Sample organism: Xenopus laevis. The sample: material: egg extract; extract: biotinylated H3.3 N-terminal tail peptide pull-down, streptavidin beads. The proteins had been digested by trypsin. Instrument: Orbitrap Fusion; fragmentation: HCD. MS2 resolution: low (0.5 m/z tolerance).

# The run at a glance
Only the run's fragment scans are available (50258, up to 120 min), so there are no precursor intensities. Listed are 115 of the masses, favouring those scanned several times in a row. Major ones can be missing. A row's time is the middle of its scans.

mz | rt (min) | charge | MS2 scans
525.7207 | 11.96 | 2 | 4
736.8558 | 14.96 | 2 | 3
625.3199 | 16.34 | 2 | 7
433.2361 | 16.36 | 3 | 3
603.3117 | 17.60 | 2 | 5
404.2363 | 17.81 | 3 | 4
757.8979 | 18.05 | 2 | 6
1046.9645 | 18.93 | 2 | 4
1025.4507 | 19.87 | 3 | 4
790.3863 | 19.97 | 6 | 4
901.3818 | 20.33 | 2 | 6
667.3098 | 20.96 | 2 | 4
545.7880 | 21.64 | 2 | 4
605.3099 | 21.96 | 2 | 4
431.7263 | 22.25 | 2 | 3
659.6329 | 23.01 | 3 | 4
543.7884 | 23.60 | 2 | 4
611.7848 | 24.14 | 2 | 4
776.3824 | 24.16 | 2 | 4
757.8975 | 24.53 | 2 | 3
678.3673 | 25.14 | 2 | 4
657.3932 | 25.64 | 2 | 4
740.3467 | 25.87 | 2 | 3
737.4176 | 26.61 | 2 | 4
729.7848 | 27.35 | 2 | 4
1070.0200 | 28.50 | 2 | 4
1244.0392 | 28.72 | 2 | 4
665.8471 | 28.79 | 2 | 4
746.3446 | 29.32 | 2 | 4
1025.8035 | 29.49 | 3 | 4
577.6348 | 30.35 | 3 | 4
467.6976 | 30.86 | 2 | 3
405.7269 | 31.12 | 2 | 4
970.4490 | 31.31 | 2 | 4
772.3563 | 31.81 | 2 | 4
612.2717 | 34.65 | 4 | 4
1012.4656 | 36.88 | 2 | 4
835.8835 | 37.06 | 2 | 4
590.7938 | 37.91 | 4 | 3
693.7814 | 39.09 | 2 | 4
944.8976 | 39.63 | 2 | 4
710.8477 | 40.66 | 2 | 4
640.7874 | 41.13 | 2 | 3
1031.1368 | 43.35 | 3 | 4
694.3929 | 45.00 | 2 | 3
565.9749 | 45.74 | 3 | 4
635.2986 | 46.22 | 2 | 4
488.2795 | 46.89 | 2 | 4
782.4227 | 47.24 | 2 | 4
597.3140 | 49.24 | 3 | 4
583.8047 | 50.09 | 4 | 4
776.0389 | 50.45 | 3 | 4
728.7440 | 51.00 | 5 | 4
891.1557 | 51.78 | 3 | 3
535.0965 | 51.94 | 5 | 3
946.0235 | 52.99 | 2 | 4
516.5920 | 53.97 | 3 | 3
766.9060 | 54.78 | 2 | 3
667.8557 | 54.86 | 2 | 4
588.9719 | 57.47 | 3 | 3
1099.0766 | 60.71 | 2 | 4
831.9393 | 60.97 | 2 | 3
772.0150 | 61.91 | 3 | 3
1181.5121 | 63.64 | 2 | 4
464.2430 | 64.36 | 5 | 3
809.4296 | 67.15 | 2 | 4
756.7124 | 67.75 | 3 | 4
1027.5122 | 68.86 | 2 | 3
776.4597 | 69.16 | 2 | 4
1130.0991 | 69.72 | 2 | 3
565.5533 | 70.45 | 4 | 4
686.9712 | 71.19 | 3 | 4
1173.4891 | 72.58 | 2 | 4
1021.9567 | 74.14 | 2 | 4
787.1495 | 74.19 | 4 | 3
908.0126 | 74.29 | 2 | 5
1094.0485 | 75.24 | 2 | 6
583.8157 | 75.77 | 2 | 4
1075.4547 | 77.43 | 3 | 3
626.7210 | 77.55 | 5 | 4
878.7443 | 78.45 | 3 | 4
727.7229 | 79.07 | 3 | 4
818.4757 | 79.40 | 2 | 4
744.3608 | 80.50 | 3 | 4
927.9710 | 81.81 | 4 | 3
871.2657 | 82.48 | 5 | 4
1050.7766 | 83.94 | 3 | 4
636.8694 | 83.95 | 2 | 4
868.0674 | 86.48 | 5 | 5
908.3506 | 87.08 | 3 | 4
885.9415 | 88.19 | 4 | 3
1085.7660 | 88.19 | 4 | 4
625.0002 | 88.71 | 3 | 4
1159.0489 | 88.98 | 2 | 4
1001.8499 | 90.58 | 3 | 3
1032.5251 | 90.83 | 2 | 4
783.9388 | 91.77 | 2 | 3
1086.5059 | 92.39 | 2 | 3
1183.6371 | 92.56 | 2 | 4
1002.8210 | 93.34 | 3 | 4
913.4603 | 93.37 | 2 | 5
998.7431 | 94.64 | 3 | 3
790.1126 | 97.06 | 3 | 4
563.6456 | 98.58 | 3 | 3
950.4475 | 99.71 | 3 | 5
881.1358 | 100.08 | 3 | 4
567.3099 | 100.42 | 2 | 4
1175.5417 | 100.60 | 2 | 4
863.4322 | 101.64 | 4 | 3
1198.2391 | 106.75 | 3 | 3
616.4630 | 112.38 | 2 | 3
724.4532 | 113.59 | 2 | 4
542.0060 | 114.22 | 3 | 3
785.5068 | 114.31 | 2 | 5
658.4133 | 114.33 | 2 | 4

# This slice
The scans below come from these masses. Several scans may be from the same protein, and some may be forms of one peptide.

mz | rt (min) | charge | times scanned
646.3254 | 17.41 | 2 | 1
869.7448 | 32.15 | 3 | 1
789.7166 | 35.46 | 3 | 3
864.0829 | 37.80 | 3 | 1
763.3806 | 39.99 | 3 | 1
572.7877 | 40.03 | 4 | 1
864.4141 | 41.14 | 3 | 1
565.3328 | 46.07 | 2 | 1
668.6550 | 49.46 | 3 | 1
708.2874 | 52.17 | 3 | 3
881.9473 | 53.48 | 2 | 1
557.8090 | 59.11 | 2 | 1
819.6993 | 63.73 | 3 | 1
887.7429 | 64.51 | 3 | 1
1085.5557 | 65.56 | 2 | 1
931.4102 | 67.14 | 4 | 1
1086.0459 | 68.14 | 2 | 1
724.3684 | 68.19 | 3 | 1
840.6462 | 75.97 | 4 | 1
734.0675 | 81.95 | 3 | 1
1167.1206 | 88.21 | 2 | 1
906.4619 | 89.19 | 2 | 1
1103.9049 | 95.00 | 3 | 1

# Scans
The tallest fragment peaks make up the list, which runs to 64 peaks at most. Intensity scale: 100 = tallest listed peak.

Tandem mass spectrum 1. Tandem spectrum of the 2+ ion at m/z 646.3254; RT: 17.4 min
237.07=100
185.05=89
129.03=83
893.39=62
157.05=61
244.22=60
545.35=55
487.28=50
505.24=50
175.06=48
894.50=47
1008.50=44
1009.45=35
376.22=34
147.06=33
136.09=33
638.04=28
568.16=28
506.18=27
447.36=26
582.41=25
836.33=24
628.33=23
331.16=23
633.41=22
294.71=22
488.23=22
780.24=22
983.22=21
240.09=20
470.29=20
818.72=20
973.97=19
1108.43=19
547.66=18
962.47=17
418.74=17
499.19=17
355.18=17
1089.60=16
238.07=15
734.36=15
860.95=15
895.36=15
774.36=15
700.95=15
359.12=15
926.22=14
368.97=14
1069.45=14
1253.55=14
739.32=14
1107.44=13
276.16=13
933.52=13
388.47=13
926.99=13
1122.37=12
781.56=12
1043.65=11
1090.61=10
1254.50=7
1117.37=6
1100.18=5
Proposed peptide: ALVDGPC[Trioxidation]TGVRR, 0.85; something else, 0.15
From: Large ribosomal subunit protein eL14 (LOC121394610, A0A1L8FWH1)
Marked peaks: 157.05 [a2], 175.06 [y1], 185.05 [b2], 331.16 [y2], 418.74 [y7++], 447.36 [y8++], 470.29 [y4-NH3], 487.28 [y4], 488.23 [y4 isotope], 739.32 [y6], 836.33 [y7], 893.39 [y8], 1008.50 [y9], 1009.45 [y9 isotope], 1107.44 [y10], 1117.37 [b11]

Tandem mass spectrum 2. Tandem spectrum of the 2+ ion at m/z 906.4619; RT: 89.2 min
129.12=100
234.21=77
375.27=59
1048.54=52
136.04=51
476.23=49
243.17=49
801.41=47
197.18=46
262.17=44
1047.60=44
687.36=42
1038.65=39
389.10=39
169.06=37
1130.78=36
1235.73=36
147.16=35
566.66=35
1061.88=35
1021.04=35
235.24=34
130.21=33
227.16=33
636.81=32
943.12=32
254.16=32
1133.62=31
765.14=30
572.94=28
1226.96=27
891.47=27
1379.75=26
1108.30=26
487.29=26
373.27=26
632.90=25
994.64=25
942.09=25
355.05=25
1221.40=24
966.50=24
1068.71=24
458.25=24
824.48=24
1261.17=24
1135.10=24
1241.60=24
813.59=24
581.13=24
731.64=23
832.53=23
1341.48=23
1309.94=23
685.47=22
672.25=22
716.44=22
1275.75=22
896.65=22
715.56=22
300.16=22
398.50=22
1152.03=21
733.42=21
Proposed peptide: NFIENFSNISGISLEK, 0.99
From: Elongator complex protein 2 (XELAEV_18033349mg, A0A974HDX1)
Marked peaks: 129.12 [y1-H2O], 147.16 [y1], 234.21 [a2], 262.17 [b2], 375.27 [b3], 458.25 [y4-H2O], 476.23 [y4], 487.29 [b4-NH3], 716.44 [y7-NH3], 733.42 [y7], 824.48 [a7], 966.50 [b8], 1047.60 [y10]

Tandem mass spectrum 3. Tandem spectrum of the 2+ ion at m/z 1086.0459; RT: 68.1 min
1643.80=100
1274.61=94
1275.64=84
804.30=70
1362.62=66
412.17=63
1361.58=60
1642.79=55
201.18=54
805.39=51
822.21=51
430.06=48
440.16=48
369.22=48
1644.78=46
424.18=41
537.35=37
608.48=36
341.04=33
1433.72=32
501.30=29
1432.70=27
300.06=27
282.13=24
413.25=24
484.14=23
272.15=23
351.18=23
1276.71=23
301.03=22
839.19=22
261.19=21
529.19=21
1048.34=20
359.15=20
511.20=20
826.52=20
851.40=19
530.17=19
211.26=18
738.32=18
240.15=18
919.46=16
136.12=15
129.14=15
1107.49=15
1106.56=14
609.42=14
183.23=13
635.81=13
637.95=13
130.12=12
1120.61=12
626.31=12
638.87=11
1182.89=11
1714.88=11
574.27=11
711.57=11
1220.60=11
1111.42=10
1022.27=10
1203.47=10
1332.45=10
Proposed peptide: AEVSAAPLASPEEDPVALYNK, 0.99
From: Bifunctional glutamate/proline--tRNA ligase (eprs1.L, A0A8J1KP01)
Marked peaks: 129.14 [y1-H2O], 136.12 [Y immonium], 183.23 [b2-H2O], 201.18 [b2], 261.19 [y2], 272.15 [a3], 282.13 [b3-H2O], 300.06 [b3], 359.15 [a4], 369.22 [b4-H2O], 424.18 [y3], 440.16 [b5-H2O], 501.30 [a6], 511.20 [b6-H2O], 529.19 [b6], 537.35 [y4], 608.48 [y5], 609.42 [y5 isotope], 626.31 [b7], 637.95 [y11++], 804.30 [y7], 822.21 [y15++], 919.46 [y8], 1048.34 [y9], 1274.61 [y11], 1275.64 [y11 isotope], 1361.58 [y12], 1432.70 [y13], 1642.79 [y15]

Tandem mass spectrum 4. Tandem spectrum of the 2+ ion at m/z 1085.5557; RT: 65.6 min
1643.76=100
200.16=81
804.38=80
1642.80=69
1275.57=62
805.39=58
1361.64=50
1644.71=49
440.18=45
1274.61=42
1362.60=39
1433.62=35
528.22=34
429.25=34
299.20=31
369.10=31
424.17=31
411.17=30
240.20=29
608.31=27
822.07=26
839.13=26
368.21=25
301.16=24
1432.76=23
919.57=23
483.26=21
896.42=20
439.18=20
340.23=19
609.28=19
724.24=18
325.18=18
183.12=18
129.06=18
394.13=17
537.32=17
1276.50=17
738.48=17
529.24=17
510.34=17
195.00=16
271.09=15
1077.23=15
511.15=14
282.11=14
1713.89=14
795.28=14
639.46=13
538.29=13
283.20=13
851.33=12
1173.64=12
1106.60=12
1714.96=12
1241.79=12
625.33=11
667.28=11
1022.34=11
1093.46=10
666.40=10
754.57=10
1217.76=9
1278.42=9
Proposed peptide: AQVSAAPLASPEEDPVALYNK, 0.99
From: a variant or close relative of Bifunctional glutamate/proline--tRNA ligase (eprs1.L, A0A8J1KP01)
Marked peaks: 129.06 [y1-H2O], 183.12 [b2-NH3], 200.16 [b2], 271.09 [a3], 282.11 [b3-NH3], 299.20 [b3], 368.21 [b4-H2O], 369.10 [b4-NH3], 424.17 [y3], 429.25 [a5], 439.18 [b5-H2O], 440.18 [b5-NH3], 510.34 [b6-H2O], 528.22 [b6], 537.32 [y4], 608.31 [y5 or b7-NH3], 625.33 [b7], 738.48 [b8], 804.38 [y7], 822.07 [y15++], 896.42 [b10], 919.57 [y8], 1274.61 [y11], 1361.64 [y12], 1362.60 [y12 isotope], 1432.76 [y13], 1642.80 [y15], 1713.89 [y16], 1714.96 [y16 isotope]

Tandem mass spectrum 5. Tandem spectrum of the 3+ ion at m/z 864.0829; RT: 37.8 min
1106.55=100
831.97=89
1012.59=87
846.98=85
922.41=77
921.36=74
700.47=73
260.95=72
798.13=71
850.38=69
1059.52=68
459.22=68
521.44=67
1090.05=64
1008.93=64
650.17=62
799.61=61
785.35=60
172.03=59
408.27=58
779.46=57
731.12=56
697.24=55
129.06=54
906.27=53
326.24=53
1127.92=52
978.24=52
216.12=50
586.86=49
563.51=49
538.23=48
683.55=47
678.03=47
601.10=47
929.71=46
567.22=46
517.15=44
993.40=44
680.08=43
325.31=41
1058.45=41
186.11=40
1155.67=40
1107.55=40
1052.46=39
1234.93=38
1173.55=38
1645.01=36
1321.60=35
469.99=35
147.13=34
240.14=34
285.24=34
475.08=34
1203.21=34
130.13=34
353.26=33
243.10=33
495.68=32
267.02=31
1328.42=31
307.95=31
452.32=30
Proposed peptide: GNLEKPASTEANGSQNAAAEELFNK, 0.99
From: a variant or close relative of Bifunctional glutamate/proline--tRNA ligase (eprs1.L, A0A8J1KP01)
Marked peaks: 129.06 [y1-H2O], 147.13 [y1], 172.03 [b2], 243.10 [y2-H2O], 260.95 [y2], 285.24 [b3], 408.27 [y3], 452.32 [y8-H2O++], 521.44 [y4], 650.17 [y5], 779.46 [y6], 846.98 [y16++], 850.38 [y7], 906.27 [b19++], 921.36 [y8], 1106.55 [y10], 1107.55 [y10 isotope], 1321.60 [y12]

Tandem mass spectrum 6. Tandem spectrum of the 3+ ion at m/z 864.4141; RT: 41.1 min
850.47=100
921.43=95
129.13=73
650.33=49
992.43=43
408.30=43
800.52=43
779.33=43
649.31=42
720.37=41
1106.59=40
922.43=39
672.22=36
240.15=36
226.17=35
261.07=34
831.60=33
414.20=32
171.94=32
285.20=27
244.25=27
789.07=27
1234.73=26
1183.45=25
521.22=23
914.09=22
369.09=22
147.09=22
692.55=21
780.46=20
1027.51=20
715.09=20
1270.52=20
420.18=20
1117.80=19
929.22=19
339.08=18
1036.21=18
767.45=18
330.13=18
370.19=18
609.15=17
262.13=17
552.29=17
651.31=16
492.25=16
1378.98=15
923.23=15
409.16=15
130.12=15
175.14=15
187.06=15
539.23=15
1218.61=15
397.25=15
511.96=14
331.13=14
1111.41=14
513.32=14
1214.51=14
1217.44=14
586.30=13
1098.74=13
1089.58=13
Compared with scan 5, this peptide measures about 0.99 Da heavier. Recurring here: scan 5's y2, y3, y4, y5, y6, y7, y8 and y10.
Proposed peptide: GNLEKPASTEAN[Deamidated]GSQNAAAEELFNK, 0.90
From: a variant or close relative of Bifunctional glutamate/proline--tRNA ligase (eprs1.L, A0A8J1KP01)
Marked peaks: 129.13 [y1-H2O], 147.09 [y1], 171.94 [b2], 261.07 [y2], 285.20 [b3], 397.25 [b4-NH3], 408.30 [y3], 409.16 [y3 isotope], 414.20 [b4], 521.22 [y4], 650.33 [y5], 651.31 [y5 isotope], 779.33 [y6], 780.46 [y6 isotope], 800.52 [b16++], 850.47 [y7], 921.43 [y8], 922.43 [y8 isotope], 992.43 [y9], 1027.51 [b10], 1036.21 [b21++], 1089.58 [y21++ or y10-NH3], 1106.59 [y10], 1234.73 [y11], 1270.52 [b13]

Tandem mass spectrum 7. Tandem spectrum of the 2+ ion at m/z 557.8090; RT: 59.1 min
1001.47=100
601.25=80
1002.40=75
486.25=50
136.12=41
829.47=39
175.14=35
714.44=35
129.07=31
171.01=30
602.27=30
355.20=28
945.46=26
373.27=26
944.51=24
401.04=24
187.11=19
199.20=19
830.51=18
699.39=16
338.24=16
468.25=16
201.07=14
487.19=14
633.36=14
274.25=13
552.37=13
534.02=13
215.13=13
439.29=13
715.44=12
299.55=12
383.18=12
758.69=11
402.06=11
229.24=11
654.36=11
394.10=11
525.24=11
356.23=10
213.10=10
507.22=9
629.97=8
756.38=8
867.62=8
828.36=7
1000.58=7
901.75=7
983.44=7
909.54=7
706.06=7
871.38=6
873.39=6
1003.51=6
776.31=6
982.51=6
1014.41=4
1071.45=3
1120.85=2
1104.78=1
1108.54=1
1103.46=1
Proposed peptide: LGDDIDLVVR, 0.99
From: Eukaryotic translation initiation factor 3 subunit D (eif3d, Q7ZTM9)
Marked peaks: 171.01 [b2], 175.14 [y1], 274.25 [y2], 355.20 [y3-H2O], 373.27 [y3], 383.18 [b4-H2O], 401.04 [b4], 468.25 [y4-H2O], 486.25 [y4], 487.19 [y4 isotope], 601.25 [y5], 602.27 [y5 isotope], 714.44 [y6], 715.44 [y6 isotope], 829.47 [y7], 830.51 [y7 isotope], 944.51 [y8], 983.44 [y9-H2O], 1001.47 [y9], 1002.40 [y9 isotope]

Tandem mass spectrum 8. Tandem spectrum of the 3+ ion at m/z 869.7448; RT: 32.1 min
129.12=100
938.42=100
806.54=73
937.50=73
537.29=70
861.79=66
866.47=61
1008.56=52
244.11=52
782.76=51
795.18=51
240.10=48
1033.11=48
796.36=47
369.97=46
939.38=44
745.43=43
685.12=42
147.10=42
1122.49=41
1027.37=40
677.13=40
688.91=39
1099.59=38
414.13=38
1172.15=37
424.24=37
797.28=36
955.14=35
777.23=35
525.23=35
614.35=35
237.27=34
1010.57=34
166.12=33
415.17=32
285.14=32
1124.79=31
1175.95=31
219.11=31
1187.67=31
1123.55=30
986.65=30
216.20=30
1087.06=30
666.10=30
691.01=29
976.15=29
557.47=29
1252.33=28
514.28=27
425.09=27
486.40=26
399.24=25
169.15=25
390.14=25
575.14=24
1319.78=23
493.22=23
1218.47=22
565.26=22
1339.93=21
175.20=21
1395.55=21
Proposed peptide: GNLEKPASTEAN[Deamidated]GSQNAAAEELYNK, 0.55; GNLEKPASTEANGSQN[Deamidated]AAAEELYNK, 0.25; GNLEKPASTEANGSQ[Deamidated]NAAAEELYNK, 0.10
The doubt is over which residue is modified.
From: Bifunctional glutamate/proline--tRNA ligase (eprs1.L, A0A8J1KP01)
Marked peaks under the best match: 129.12 [y1-H2O], 147.10 [y1], 285.14 [b3], 399.24 [b8++], 414.13 [b4], 424.24 [y3], 514.28 [b10++ or a5], 537.29 [y4], 666.10 [y5], 795.18 [y6], 866.47 [y7], 937.50 [y8], 976.15 [y19-H2O++], 1008.56 [y9], 1027.37 [b10], 1122.49 [y10], 1123.55 [y10 isotope], 1218.47 [y23++]

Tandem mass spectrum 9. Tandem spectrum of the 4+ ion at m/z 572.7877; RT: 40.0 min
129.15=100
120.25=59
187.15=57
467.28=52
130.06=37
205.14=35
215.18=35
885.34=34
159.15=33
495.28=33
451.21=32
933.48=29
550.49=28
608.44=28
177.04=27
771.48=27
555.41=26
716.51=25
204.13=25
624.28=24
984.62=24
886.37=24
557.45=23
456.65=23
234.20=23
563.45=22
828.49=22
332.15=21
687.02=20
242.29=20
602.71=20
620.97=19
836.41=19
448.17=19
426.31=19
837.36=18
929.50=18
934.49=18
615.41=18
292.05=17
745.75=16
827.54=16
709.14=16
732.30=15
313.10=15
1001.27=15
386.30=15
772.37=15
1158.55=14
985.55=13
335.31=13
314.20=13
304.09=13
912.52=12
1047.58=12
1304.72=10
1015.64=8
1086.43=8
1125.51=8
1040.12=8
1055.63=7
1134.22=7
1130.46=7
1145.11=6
Proposed peptide: FGVQTDRVDQSAVNFEYKGK, 0.99
From: a variant or close relative of Cortactin S homeolog (cttn.S, B7ZQN6)
Marked peaks: 120.25 [F immonium], 129.15 [y1-H2O], 177.04 [a2], 187.15 [b2-H2O or y2-NH3], 204.13 [y2], 205.14 [b2], 304.09 [b3], 332.15 [y3], 386.30 [y6++], 495.28 [y4], 608.44 [b11-H2O++], 624.28 [y5], 771.48 [y6], 772.37 [y6 isotope], 885.34 [y7], 886.37 [y7 isotope], 984.62 [y8 or y17-NH3++], 1055.63 [y9], 1125.51 [y10-NH3], 1304.72 [b12]

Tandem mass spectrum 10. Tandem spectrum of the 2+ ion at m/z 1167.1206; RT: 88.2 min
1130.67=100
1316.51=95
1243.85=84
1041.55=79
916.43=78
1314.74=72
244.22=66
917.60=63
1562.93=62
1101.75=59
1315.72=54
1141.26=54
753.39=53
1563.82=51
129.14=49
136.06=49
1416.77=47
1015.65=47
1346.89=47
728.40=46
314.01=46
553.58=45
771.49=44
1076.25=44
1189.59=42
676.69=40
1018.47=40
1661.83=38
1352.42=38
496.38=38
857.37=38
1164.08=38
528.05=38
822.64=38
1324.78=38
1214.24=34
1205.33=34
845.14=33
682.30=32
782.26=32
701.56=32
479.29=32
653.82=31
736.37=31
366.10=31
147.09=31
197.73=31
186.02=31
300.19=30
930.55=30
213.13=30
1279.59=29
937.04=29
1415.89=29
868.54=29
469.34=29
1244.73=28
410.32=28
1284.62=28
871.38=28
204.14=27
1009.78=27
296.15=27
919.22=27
Proposed peptide: IGQGASGTVFTAIDVATGQEVAIK, 0.90
From: non-specific serine/threonine protein kinase (pak2.L, A0A1L8GBH3)
Marked peaks: 129.14 [y1-H2O], 147.09 [y1], 410.32 [b5-NH3], 496.38 [b6-H2O], 753.39 [b9-H2O], 771.49 [b9], 782.26 [y15++], 916.43 [y9], 1015.65 [y10], 1130.67 [y11], 1243.85 [y12], 1244.73 [y12 isotope], 1314.74 [y13], 1315.72 [y13 isotope], 1415.89 [y14], 1562.93 [y15], 1563.82 [y15 isotope], 1661.83 [y16]

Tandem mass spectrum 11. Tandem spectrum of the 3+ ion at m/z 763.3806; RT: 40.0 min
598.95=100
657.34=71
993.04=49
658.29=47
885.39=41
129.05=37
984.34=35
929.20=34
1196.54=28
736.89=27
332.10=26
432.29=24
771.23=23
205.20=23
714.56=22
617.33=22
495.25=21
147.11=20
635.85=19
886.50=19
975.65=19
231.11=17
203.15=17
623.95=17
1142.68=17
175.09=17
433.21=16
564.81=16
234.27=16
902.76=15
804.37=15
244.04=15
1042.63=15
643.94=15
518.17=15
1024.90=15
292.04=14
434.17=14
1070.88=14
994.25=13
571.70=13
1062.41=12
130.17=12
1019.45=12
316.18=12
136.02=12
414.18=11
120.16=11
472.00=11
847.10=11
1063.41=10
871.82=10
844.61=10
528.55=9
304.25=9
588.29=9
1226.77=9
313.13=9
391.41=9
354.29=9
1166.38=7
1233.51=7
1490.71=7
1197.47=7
The same neutral mass as scan 9, in a different charge state and at about the same time. Recurring here: that scan's b2, b3, y3, y4, y6 and y7.
Proposed peptide: FGVQTDRVDQSAVNFEYKGK, 0.99
From: a variant or close relative of Cortactin S homeolog (cttn.S, B7ZQN6)
Marked peaks: 120.16 [F immonium], 129.05 [y1-H2O], 136.02 [Y immonium], 147.11 [y1], 205.20 [b2], 304.25 [b3], 332.10 [y3], 414.18 [b4-H2O], 432.29 [b4], 495.25 [y4], 528.55 [y9++], 564.81 [b10-H2O++], 571.70 [y10++], 617.33 [b11++], 635.85 [y11++], 643.94 [b12-H2O++], 771.23 [y6], 804.37 [b7], 885.39 [y7], 886.50 [y7 isotope], 929.20 [y16++], 984.34 [y8], 993.04 [y17++], 1042.63 [y18++], 1070.88 [y19++], 1142.68 [y10], 1233.51 [b11]

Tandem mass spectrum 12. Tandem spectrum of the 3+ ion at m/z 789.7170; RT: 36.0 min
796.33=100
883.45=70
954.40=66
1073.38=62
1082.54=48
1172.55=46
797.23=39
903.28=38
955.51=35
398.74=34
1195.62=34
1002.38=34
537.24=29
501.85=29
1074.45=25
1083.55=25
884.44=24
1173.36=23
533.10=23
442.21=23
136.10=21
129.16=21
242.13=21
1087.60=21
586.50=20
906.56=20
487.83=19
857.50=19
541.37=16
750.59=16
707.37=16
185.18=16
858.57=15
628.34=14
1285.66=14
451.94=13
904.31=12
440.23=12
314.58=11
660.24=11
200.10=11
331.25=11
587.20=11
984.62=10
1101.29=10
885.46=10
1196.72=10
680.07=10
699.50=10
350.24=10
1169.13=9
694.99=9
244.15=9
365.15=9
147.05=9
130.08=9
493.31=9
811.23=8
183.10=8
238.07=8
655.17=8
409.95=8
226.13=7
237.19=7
Proposed peptide: unassigned

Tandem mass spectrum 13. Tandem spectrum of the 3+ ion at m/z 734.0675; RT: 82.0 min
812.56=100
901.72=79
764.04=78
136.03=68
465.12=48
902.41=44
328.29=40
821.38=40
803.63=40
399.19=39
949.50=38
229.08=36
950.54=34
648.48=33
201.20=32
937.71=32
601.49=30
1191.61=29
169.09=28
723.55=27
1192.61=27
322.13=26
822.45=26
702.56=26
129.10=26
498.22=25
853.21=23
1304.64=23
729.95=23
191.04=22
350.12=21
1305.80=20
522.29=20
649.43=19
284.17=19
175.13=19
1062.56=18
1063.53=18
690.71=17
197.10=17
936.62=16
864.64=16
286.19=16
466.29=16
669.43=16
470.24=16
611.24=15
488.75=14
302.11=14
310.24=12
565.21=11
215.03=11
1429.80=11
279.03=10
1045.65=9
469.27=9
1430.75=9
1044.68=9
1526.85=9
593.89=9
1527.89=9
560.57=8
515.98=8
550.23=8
Proposed peptide: LDVAPVSDVIEIKSPDTFVR, 0.99
From: Electron transfer flavoprotein subunit alpha (etfa.L, Q3KQG0)
Marked peaks: 175.13 [y1], 201.20 [a2], 229.08 [b2], 310.24 [b3-H2O or y5-H2O++], 328.29 [b3], 399.19 [b4], 522.29 [y4], 601.49 [y16+++], 702.56 [y12++], 803.63 [y14++], 821.38 [y7], 822.45 [y7 isotope], 853.21 [y15++], 901.72 [y16++], 949.50 [y8], 1062.56 [y9], 1191.61 [y10], 1192.61 [y10 isotope], 1304.64 [y11], 1305.80 [y11 isotope]

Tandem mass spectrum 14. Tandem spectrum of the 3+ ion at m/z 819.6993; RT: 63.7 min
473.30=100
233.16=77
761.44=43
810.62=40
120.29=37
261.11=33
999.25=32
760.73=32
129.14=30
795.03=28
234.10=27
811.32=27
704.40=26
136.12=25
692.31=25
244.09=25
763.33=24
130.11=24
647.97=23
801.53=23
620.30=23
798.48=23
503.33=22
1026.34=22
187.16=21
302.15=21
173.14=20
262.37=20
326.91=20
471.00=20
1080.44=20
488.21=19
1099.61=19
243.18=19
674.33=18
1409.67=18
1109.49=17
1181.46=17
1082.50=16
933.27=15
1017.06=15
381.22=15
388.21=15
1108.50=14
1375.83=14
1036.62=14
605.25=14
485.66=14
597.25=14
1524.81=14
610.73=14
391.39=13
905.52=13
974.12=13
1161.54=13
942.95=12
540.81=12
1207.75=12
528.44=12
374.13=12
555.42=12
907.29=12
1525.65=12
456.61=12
Proposed peptide: FLEEDDALDGDEAFEEEDIKK, 0.85; something else, 0.15
From: Eukaryotic translation initiation factor 2 subunit 2 (eif2s2.S, Q3KQE0)
Marked peaks: 120.29 [F immonium], 129.14 [y1-H2O], 233.16 [a2], 243.18 [b2-H2O], 261.11 [b2], 381.22 [y6++], 388.21 [y3], 503.33 [y4], 761.44 [y6], 763.33 [y13++], 810.62 [y14-H2O++], 933.27 [b8], 1108.50 [y9], 1409.67 [y12], 1524.81 [y13], 1525.65 [y13 isotope]

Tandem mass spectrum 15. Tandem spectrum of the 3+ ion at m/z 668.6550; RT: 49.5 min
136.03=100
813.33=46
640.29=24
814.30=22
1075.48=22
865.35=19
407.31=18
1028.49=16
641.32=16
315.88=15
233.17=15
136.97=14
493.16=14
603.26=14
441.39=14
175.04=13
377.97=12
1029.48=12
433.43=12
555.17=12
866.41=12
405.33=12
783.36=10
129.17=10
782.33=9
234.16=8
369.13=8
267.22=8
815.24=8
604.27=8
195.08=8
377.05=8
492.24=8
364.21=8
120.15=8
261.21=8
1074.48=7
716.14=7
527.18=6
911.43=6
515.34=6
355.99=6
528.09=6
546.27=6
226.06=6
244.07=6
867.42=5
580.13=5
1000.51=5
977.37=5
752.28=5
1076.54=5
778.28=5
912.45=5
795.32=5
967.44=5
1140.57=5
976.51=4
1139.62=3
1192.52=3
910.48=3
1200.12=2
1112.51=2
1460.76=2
Proposed peptide: IIHEFPQYYPIGHSSSE, 0.99
From: LOC495401 protein (rpa3.L, Q5U510)
Marked peaks: 120.15 [F immonium], 136.03 [Y immonium], 364.21 [b3], 369.13 [b6++], 407.31 [y8++], 433.43 [b7++], 493.16 [b4], 546.27 [y5], 603.26 [y6], 640.29 [b5], 716.14 [y7], 795.32 [y8-H2O], 813.33 [y8], 814.30 [y8 isotope], 865.35 [b7], 866.41 [b7 isotope], 976.51 [y9], 1028.49 [b8], 1029.48 [b8 isotope]

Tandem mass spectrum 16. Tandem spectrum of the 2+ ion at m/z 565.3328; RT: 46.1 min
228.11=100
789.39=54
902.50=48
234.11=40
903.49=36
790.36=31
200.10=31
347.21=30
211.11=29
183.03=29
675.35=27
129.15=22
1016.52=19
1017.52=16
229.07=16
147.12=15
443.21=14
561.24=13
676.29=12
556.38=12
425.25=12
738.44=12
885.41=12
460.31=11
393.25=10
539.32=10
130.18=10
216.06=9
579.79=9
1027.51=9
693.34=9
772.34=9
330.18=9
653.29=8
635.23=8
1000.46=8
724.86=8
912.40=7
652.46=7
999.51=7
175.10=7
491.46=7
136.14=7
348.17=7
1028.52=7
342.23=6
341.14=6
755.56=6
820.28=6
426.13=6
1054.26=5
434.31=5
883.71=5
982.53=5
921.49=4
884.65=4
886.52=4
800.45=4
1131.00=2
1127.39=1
Proposed peptide: LNLNNTLLSK, 0.99
From: Bifunctional glutamate/proline--tRNA ligase (eprs1.L, A0A8J1KP01)
Marked peaks: 129.15 [y1-H2O], 147.12 [y1], 200.10 [a2], 211.11 [b2-NH3], 216.06 [y2-H2O], 228.11 [b2], 234.11 [y2], 330.18 [y3-NH3], 341.14 [b3], 347.21 [y3], 443.21 [y4-NH3], 460.31 [y4], 556.38 [parent-H2O++], 561.24 [y5], 653.29 [b6-NH3], 675.35 [y6], 676.29 [y6 isotope], 772.34 [y7-NH3], 789.39 [y7], 790.36 [y7 isotope], 885.41 [y8-NH3], 886.52 [y8-NH3 isotope], 902.50 [y8], 999.51 [y9-NH3], 1016.52 [y9]

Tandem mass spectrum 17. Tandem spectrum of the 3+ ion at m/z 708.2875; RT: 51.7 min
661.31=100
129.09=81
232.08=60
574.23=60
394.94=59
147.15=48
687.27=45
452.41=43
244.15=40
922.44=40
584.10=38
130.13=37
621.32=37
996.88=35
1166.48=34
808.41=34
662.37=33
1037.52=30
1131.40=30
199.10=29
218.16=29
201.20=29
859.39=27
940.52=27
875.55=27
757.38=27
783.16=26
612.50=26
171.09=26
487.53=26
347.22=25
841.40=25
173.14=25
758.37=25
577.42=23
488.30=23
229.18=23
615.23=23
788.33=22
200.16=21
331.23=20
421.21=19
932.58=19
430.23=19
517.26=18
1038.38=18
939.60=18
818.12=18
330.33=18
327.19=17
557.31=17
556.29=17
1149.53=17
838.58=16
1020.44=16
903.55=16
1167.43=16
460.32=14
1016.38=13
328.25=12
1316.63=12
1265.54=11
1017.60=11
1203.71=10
Proposed peptide: EDQEEEDDDIEDSVETPK with an M+1 precursor, 0.99
From: Importin N-terminal domain-containing protein (XELAEV_18007012mg, A0A974I426)
Marked peaks: 129.09 [y1-H2O], 147.15 [y1], 173.14 [y3++], 244.15 [y2], 327.19 [y3-H2O], 556.29 [y5-NH3], 757.38 [y7-H2O], 875.55 [y15++], 939.60 [y16++], 996.88 [y17++]

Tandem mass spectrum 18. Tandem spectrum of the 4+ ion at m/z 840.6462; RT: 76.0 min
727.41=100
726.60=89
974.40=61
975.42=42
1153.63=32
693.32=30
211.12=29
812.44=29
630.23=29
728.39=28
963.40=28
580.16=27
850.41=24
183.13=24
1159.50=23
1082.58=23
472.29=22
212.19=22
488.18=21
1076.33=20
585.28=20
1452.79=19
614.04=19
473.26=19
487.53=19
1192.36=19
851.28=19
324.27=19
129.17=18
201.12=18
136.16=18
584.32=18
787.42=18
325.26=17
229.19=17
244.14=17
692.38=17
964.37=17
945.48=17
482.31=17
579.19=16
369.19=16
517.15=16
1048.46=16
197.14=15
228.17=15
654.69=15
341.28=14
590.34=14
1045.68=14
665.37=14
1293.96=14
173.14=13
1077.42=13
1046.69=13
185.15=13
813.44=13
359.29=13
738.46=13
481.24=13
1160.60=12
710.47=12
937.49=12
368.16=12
Proposed peptide: RDNSDFDLLTVSETANEPPQDEVNSLNSPR, 0.90
From: Eukaryotic translation initiation factor 3 subunit D (eif3d, Q7ZTM9)
Marked peaks: 129.17 [a1], 244.14 [a2], 359.29 [y3], 368.16 [b3-H2O or b6++], 369.19 [b3-NH3], 473.26 [y4 or b4], 482.31 [b8++], 787.42 [y7], 850.41 [b7], 945.48 [b8-H2O or b17-H2O++], 963.40 [b8], 964.37 [b8 isotope], 1159.50 [b10-H2O], 1160.60 [b10-H2O isotope], 1452.79 [y13]

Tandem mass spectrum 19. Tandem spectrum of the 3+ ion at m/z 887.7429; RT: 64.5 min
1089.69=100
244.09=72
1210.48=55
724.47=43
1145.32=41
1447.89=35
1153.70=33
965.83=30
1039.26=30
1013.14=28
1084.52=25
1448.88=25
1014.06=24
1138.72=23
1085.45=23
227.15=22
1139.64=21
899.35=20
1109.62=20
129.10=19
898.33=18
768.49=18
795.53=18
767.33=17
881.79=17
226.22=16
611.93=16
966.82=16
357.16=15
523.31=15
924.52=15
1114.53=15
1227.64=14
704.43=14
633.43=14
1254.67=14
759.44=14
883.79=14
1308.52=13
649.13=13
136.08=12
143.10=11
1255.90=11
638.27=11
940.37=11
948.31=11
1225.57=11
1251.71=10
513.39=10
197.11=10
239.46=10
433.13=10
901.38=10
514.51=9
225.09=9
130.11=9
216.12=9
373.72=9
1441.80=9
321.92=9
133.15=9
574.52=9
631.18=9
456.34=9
Proposed peptide: GLSGAHLMEQTEVSHWMEFSQTR, 0.99
From: Bifunctional glutamate/proline--tRNA ligase (eprs1.L, A0A8J1KP01)
Marked peaks: 143.10 [a2], 523.31 [b6], 638.27 [y5], 704.43 [y11++], 724.47 [b19+++], 759.44 [y18+++], 767.33 [y6 or b8], 881.79 [parent-H2O+++], 883.79 [y14++], 898.33 [y7], 948.31 [y15++ or b17++], 1084.52 [y8], 1138.72 [y18++], 1254.67 [b12], 1308.52 [y10]

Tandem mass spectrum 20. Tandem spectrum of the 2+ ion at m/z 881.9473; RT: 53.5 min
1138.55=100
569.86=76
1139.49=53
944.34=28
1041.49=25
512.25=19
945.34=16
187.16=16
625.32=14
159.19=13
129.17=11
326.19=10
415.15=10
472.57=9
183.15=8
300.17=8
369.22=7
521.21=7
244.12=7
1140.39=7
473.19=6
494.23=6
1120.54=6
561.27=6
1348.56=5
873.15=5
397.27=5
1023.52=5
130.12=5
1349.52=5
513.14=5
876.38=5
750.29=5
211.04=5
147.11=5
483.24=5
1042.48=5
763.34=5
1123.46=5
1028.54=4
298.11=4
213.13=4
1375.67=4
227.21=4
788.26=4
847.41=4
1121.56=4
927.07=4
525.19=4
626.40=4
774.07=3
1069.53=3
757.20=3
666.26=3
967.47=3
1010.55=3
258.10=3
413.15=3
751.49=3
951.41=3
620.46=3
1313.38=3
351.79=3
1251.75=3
Proposed peptide: SVIDPIPPPPGDSDSAAK, 0.99
From: non-specific serine/threonine protein kinase (pak2.L, A0A1L8GBH3)
Marked peaks: 129.17 [y1-H2O], 147.11 [y1], 159.19 [a2], 187.16 [b2], 300.17 [b3], 397.27 [b4-H2O], 415.15 [b4], 472.57 [y10++], 473.19 [y5-H2O], 494.23 [b5-H2O], 512.25 [b5], 513.14 [b5 isotope], 521.21 [y11++], 561.27 [y6-NH3], 569.86 [y12++], 625.32 [b6], 750.29 [y8], 847.41 [y9], 944.34 [y10], 945.34 [y10 isotope], 1023.52 [y11-H2O], 1041.49 [y11], 1042.48 [y11 isotope], 1120.54 [y12-H2O], 1138.55 [y12], 1139.49 [y12 isotope], 1348.56 [y14], 1349.52 [y14 isotope]

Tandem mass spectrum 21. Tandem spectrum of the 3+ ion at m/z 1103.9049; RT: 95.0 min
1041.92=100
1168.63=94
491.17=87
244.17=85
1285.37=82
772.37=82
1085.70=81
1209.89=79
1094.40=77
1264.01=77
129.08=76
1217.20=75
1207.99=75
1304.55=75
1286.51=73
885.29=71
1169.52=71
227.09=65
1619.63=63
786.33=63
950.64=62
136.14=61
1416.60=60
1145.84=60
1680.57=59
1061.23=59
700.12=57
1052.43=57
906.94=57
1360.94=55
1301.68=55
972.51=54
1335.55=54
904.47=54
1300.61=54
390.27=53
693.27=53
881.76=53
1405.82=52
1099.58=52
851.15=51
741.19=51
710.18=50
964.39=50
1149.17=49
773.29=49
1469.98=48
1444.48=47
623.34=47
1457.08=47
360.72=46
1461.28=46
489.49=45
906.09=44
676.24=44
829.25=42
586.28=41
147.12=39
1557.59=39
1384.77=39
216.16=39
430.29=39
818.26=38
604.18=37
Proposed peptide: VPEYTIAAEPSEGHPSFLVAEISLPNVTSVR, 0.90
From: PIH1 domain-containing protein 1 (pih1d1, Q7ZWY2)
Marked peaks: 136.14 [Y immonium], 772.37 [y7], 773.29 [y7 isotope], 885.29 [y8], 906.94 [b17++], 972.51 [y9], 1085.70 [y10], 1168.63 [y22++], 1285.37 [y12], 1286.51 [y12 isotope], 1304.55 [y25++], 1360.94 [y26++], 1384.77 [y13], 1557.59 [y29++]

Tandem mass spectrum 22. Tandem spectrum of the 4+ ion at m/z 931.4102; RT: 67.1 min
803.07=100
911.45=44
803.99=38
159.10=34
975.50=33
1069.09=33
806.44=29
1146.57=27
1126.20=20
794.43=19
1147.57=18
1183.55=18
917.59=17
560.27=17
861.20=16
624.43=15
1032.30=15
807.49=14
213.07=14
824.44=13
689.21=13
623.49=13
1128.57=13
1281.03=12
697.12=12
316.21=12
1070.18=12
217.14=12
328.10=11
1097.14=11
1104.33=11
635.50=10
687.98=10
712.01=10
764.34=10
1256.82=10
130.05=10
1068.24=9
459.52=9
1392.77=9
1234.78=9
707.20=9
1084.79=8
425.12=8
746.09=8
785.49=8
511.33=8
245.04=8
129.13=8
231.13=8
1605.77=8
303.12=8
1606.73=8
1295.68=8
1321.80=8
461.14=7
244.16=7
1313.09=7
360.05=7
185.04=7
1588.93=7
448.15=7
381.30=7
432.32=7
Proposed peptide: SAAGHSLSISTDETDDWETDPDFVNDIDEKEQR, 0.99
From: Cortactin S homeolog (cttn.S, B7ZQN6)
Marked peaks: 213.07 [b5++ or b3-NH3], 303.12 [y2], 432.32 [y3], 459.52 [y7++], 511.33 [b6], 560.27 [y4], 623.49 [y10++], 624.43 [b7], 689.21 [y5], 697.12 [y11++], 785.49 [b16-H2O++], 794.43 [b16++], 803.07 [y13++], 806.44 [b9-H2O], 807.49 [b9-H2O isotope], 824.44 [b9], 911.45 [b10], 917.59 [y7], 975.50 [y16++], 1032.30 [y8], 1126.20 [y18++], 1128.57 [y9-H2O], 1146.57 [y9], 1147.57 [y9 isotope], 1256.82 [b13], 1392.77 [y11]

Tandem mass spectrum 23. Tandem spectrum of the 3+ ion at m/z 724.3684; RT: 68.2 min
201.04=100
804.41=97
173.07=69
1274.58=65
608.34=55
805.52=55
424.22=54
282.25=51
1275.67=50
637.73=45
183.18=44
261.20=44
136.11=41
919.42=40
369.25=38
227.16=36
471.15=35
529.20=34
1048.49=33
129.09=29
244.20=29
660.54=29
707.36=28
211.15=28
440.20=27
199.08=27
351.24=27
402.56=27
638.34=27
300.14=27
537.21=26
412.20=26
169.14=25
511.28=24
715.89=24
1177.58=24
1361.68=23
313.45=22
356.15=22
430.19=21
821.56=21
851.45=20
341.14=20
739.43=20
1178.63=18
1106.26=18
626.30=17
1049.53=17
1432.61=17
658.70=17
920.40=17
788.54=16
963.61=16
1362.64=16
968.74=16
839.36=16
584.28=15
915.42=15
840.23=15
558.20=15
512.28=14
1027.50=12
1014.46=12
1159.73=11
Same neutral mass as scan 3, in a different charge state and at about the same time. Shared peaks include scan 3's y5, y7, y8, y9, y11, y11++, y12 and y13.
Proposed peptide: AEVSAAPLASPEEDPVALYNK, 0.99
From: Bifunctional glutamate/proline--tRNA ligase (eprs1.L, A0A8J1KP01)
Marked peaks: 129.09 [y1-H2O], 136.11 [Y immonium], 173.07 [a2], 201.04 [b2], 261.20 [y2], 300.14 [b3], 424.22 [y3], 430.19 [a5], 440.20 [b5-H2O or b10-H2O++], 511.28 [b6-H2O], 529.20 [b6], 537.21 [y4], 608.34 [y5], 626.30 [b7], 637.73 [y11++], 707.36 [y6], 739.43 [b8], 804.41 [y7], 805.52 [y7 isotope], 919.42 [y8], 920.40 [y8 isotope], 1048.49 [y9], 1049.53 [y9 isotope], 1177.58 [y10], 1178.63 [y10 isotope], 1274.58 [y11], 1275.67 [y11 isotope], 1361.68 [y12], 1362.64 [y12 isotope], 1432.61 [y13]

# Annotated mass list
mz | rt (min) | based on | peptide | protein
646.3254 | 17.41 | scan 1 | ALVDGPC[Trioxidation]TGVRR | Large ribosomal subunit protein eL14 (A0A1L8FWH1)
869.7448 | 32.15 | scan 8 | GNLEKPASTEAN[Deamidated]GSQNAAAEELYNK (site uncertain) | eprs1.L
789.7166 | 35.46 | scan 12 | not assigned | -
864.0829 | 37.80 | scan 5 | GNLEKPASTEANGSQNAAAEELFNK | a variant or close relative of eprs1.L
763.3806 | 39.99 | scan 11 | FGVQTDRVDQSAVNFEYKGK | a variant or close relative of cttn.S
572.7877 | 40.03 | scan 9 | FGVQTDRVDQSAVNFEYKGK | a variant or close relative of cttn.S
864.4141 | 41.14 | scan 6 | GNLEKPASTEAN[Deamidated]GSQNAAAEELFNK | a variant or close relative of eprs1.L
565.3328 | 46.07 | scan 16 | LNLNNTLLSK | eprs1.L
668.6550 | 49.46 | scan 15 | IIHEFPQYYPIGHSSSE | rpa3.L
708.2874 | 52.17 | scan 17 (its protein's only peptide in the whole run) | EDQEEEDDDIEDSVETPK with an M+1 precursor | Importin N-terminal domain-containing protein (A0A974I426) (rests on one peptide)
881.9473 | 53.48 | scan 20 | SVIDPIPPPPGDSDSAAK | pak2.L
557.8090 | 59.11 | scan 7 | LGDDIDLVVR | eif3d
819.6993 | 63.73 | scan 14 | FLEEDDALDGDEAFEEEDIKK | eif2s2.S
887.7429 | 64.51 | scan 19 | GLSGAHLMEQTEVSHWMEFSQTR | eprs1.L
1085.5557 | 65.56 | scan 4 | AQVSAAPLASPEEDPVALYNK | a variant or close relative of eprs1.L
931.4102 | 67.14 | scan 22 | SAAGHSLSISTDETDDWETDPDFVNDIDEKEQR | cttn.S
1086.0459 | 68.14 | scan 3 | AEVSAAPLASPEEDPVALYNK | eprs1.L
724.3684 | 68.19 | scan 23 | AEVSAAPLASPEEDPVALYNK | eprs1.L
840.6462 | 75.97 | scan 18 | RDNSDFDLLTVSETANEPPQDEVNSLNSPR | eif3d
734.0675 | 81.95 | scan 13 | LDVAPVSDVIEIKSPDTFVR | etfa.L
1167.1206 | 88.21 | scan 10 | IGQGASGTVFTAIDVATGQEVAIK | pak2.L
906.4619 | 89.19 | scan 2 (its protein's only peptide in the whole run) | NFIENFSNISGISLEK | Elongator complex protein 2 (A0A974HDX1) (rests on one peptide)
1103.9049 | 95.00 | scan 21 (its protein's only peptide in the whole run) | VPEYTIAAEPSEGHPSFLVAEISLPNVTSVR | pih1d1 (rests on one peptide)

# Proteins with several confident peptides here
- Scans 3, 4, 5, 6, 8, 16, 19 and 23: 6 peptides of Bifunctional glutamate/proline--tRNA ligase (eprs1.L, A0A8J1KP01) or of its close relatives.
- Scans 7 and 18: 2 peptides of Eukaryotic translation initiation factor 3 subunit D (eif3d, Q7ZTM9). These scans cover residues 284-313 and 368-377 of its 550 residues.
- Scans 9, 11 and 22: 2 peptides of Cortactin S homeolog (cttn.S, B7ZQN6) or of its close relatives.
- Scans 10 and 20: 2 peptides of non-specific serine/threonine protein kinase (pak2.L, A0A1L8GBH3). These scans cover residues 193-210 and 249-272 of its 518 residues.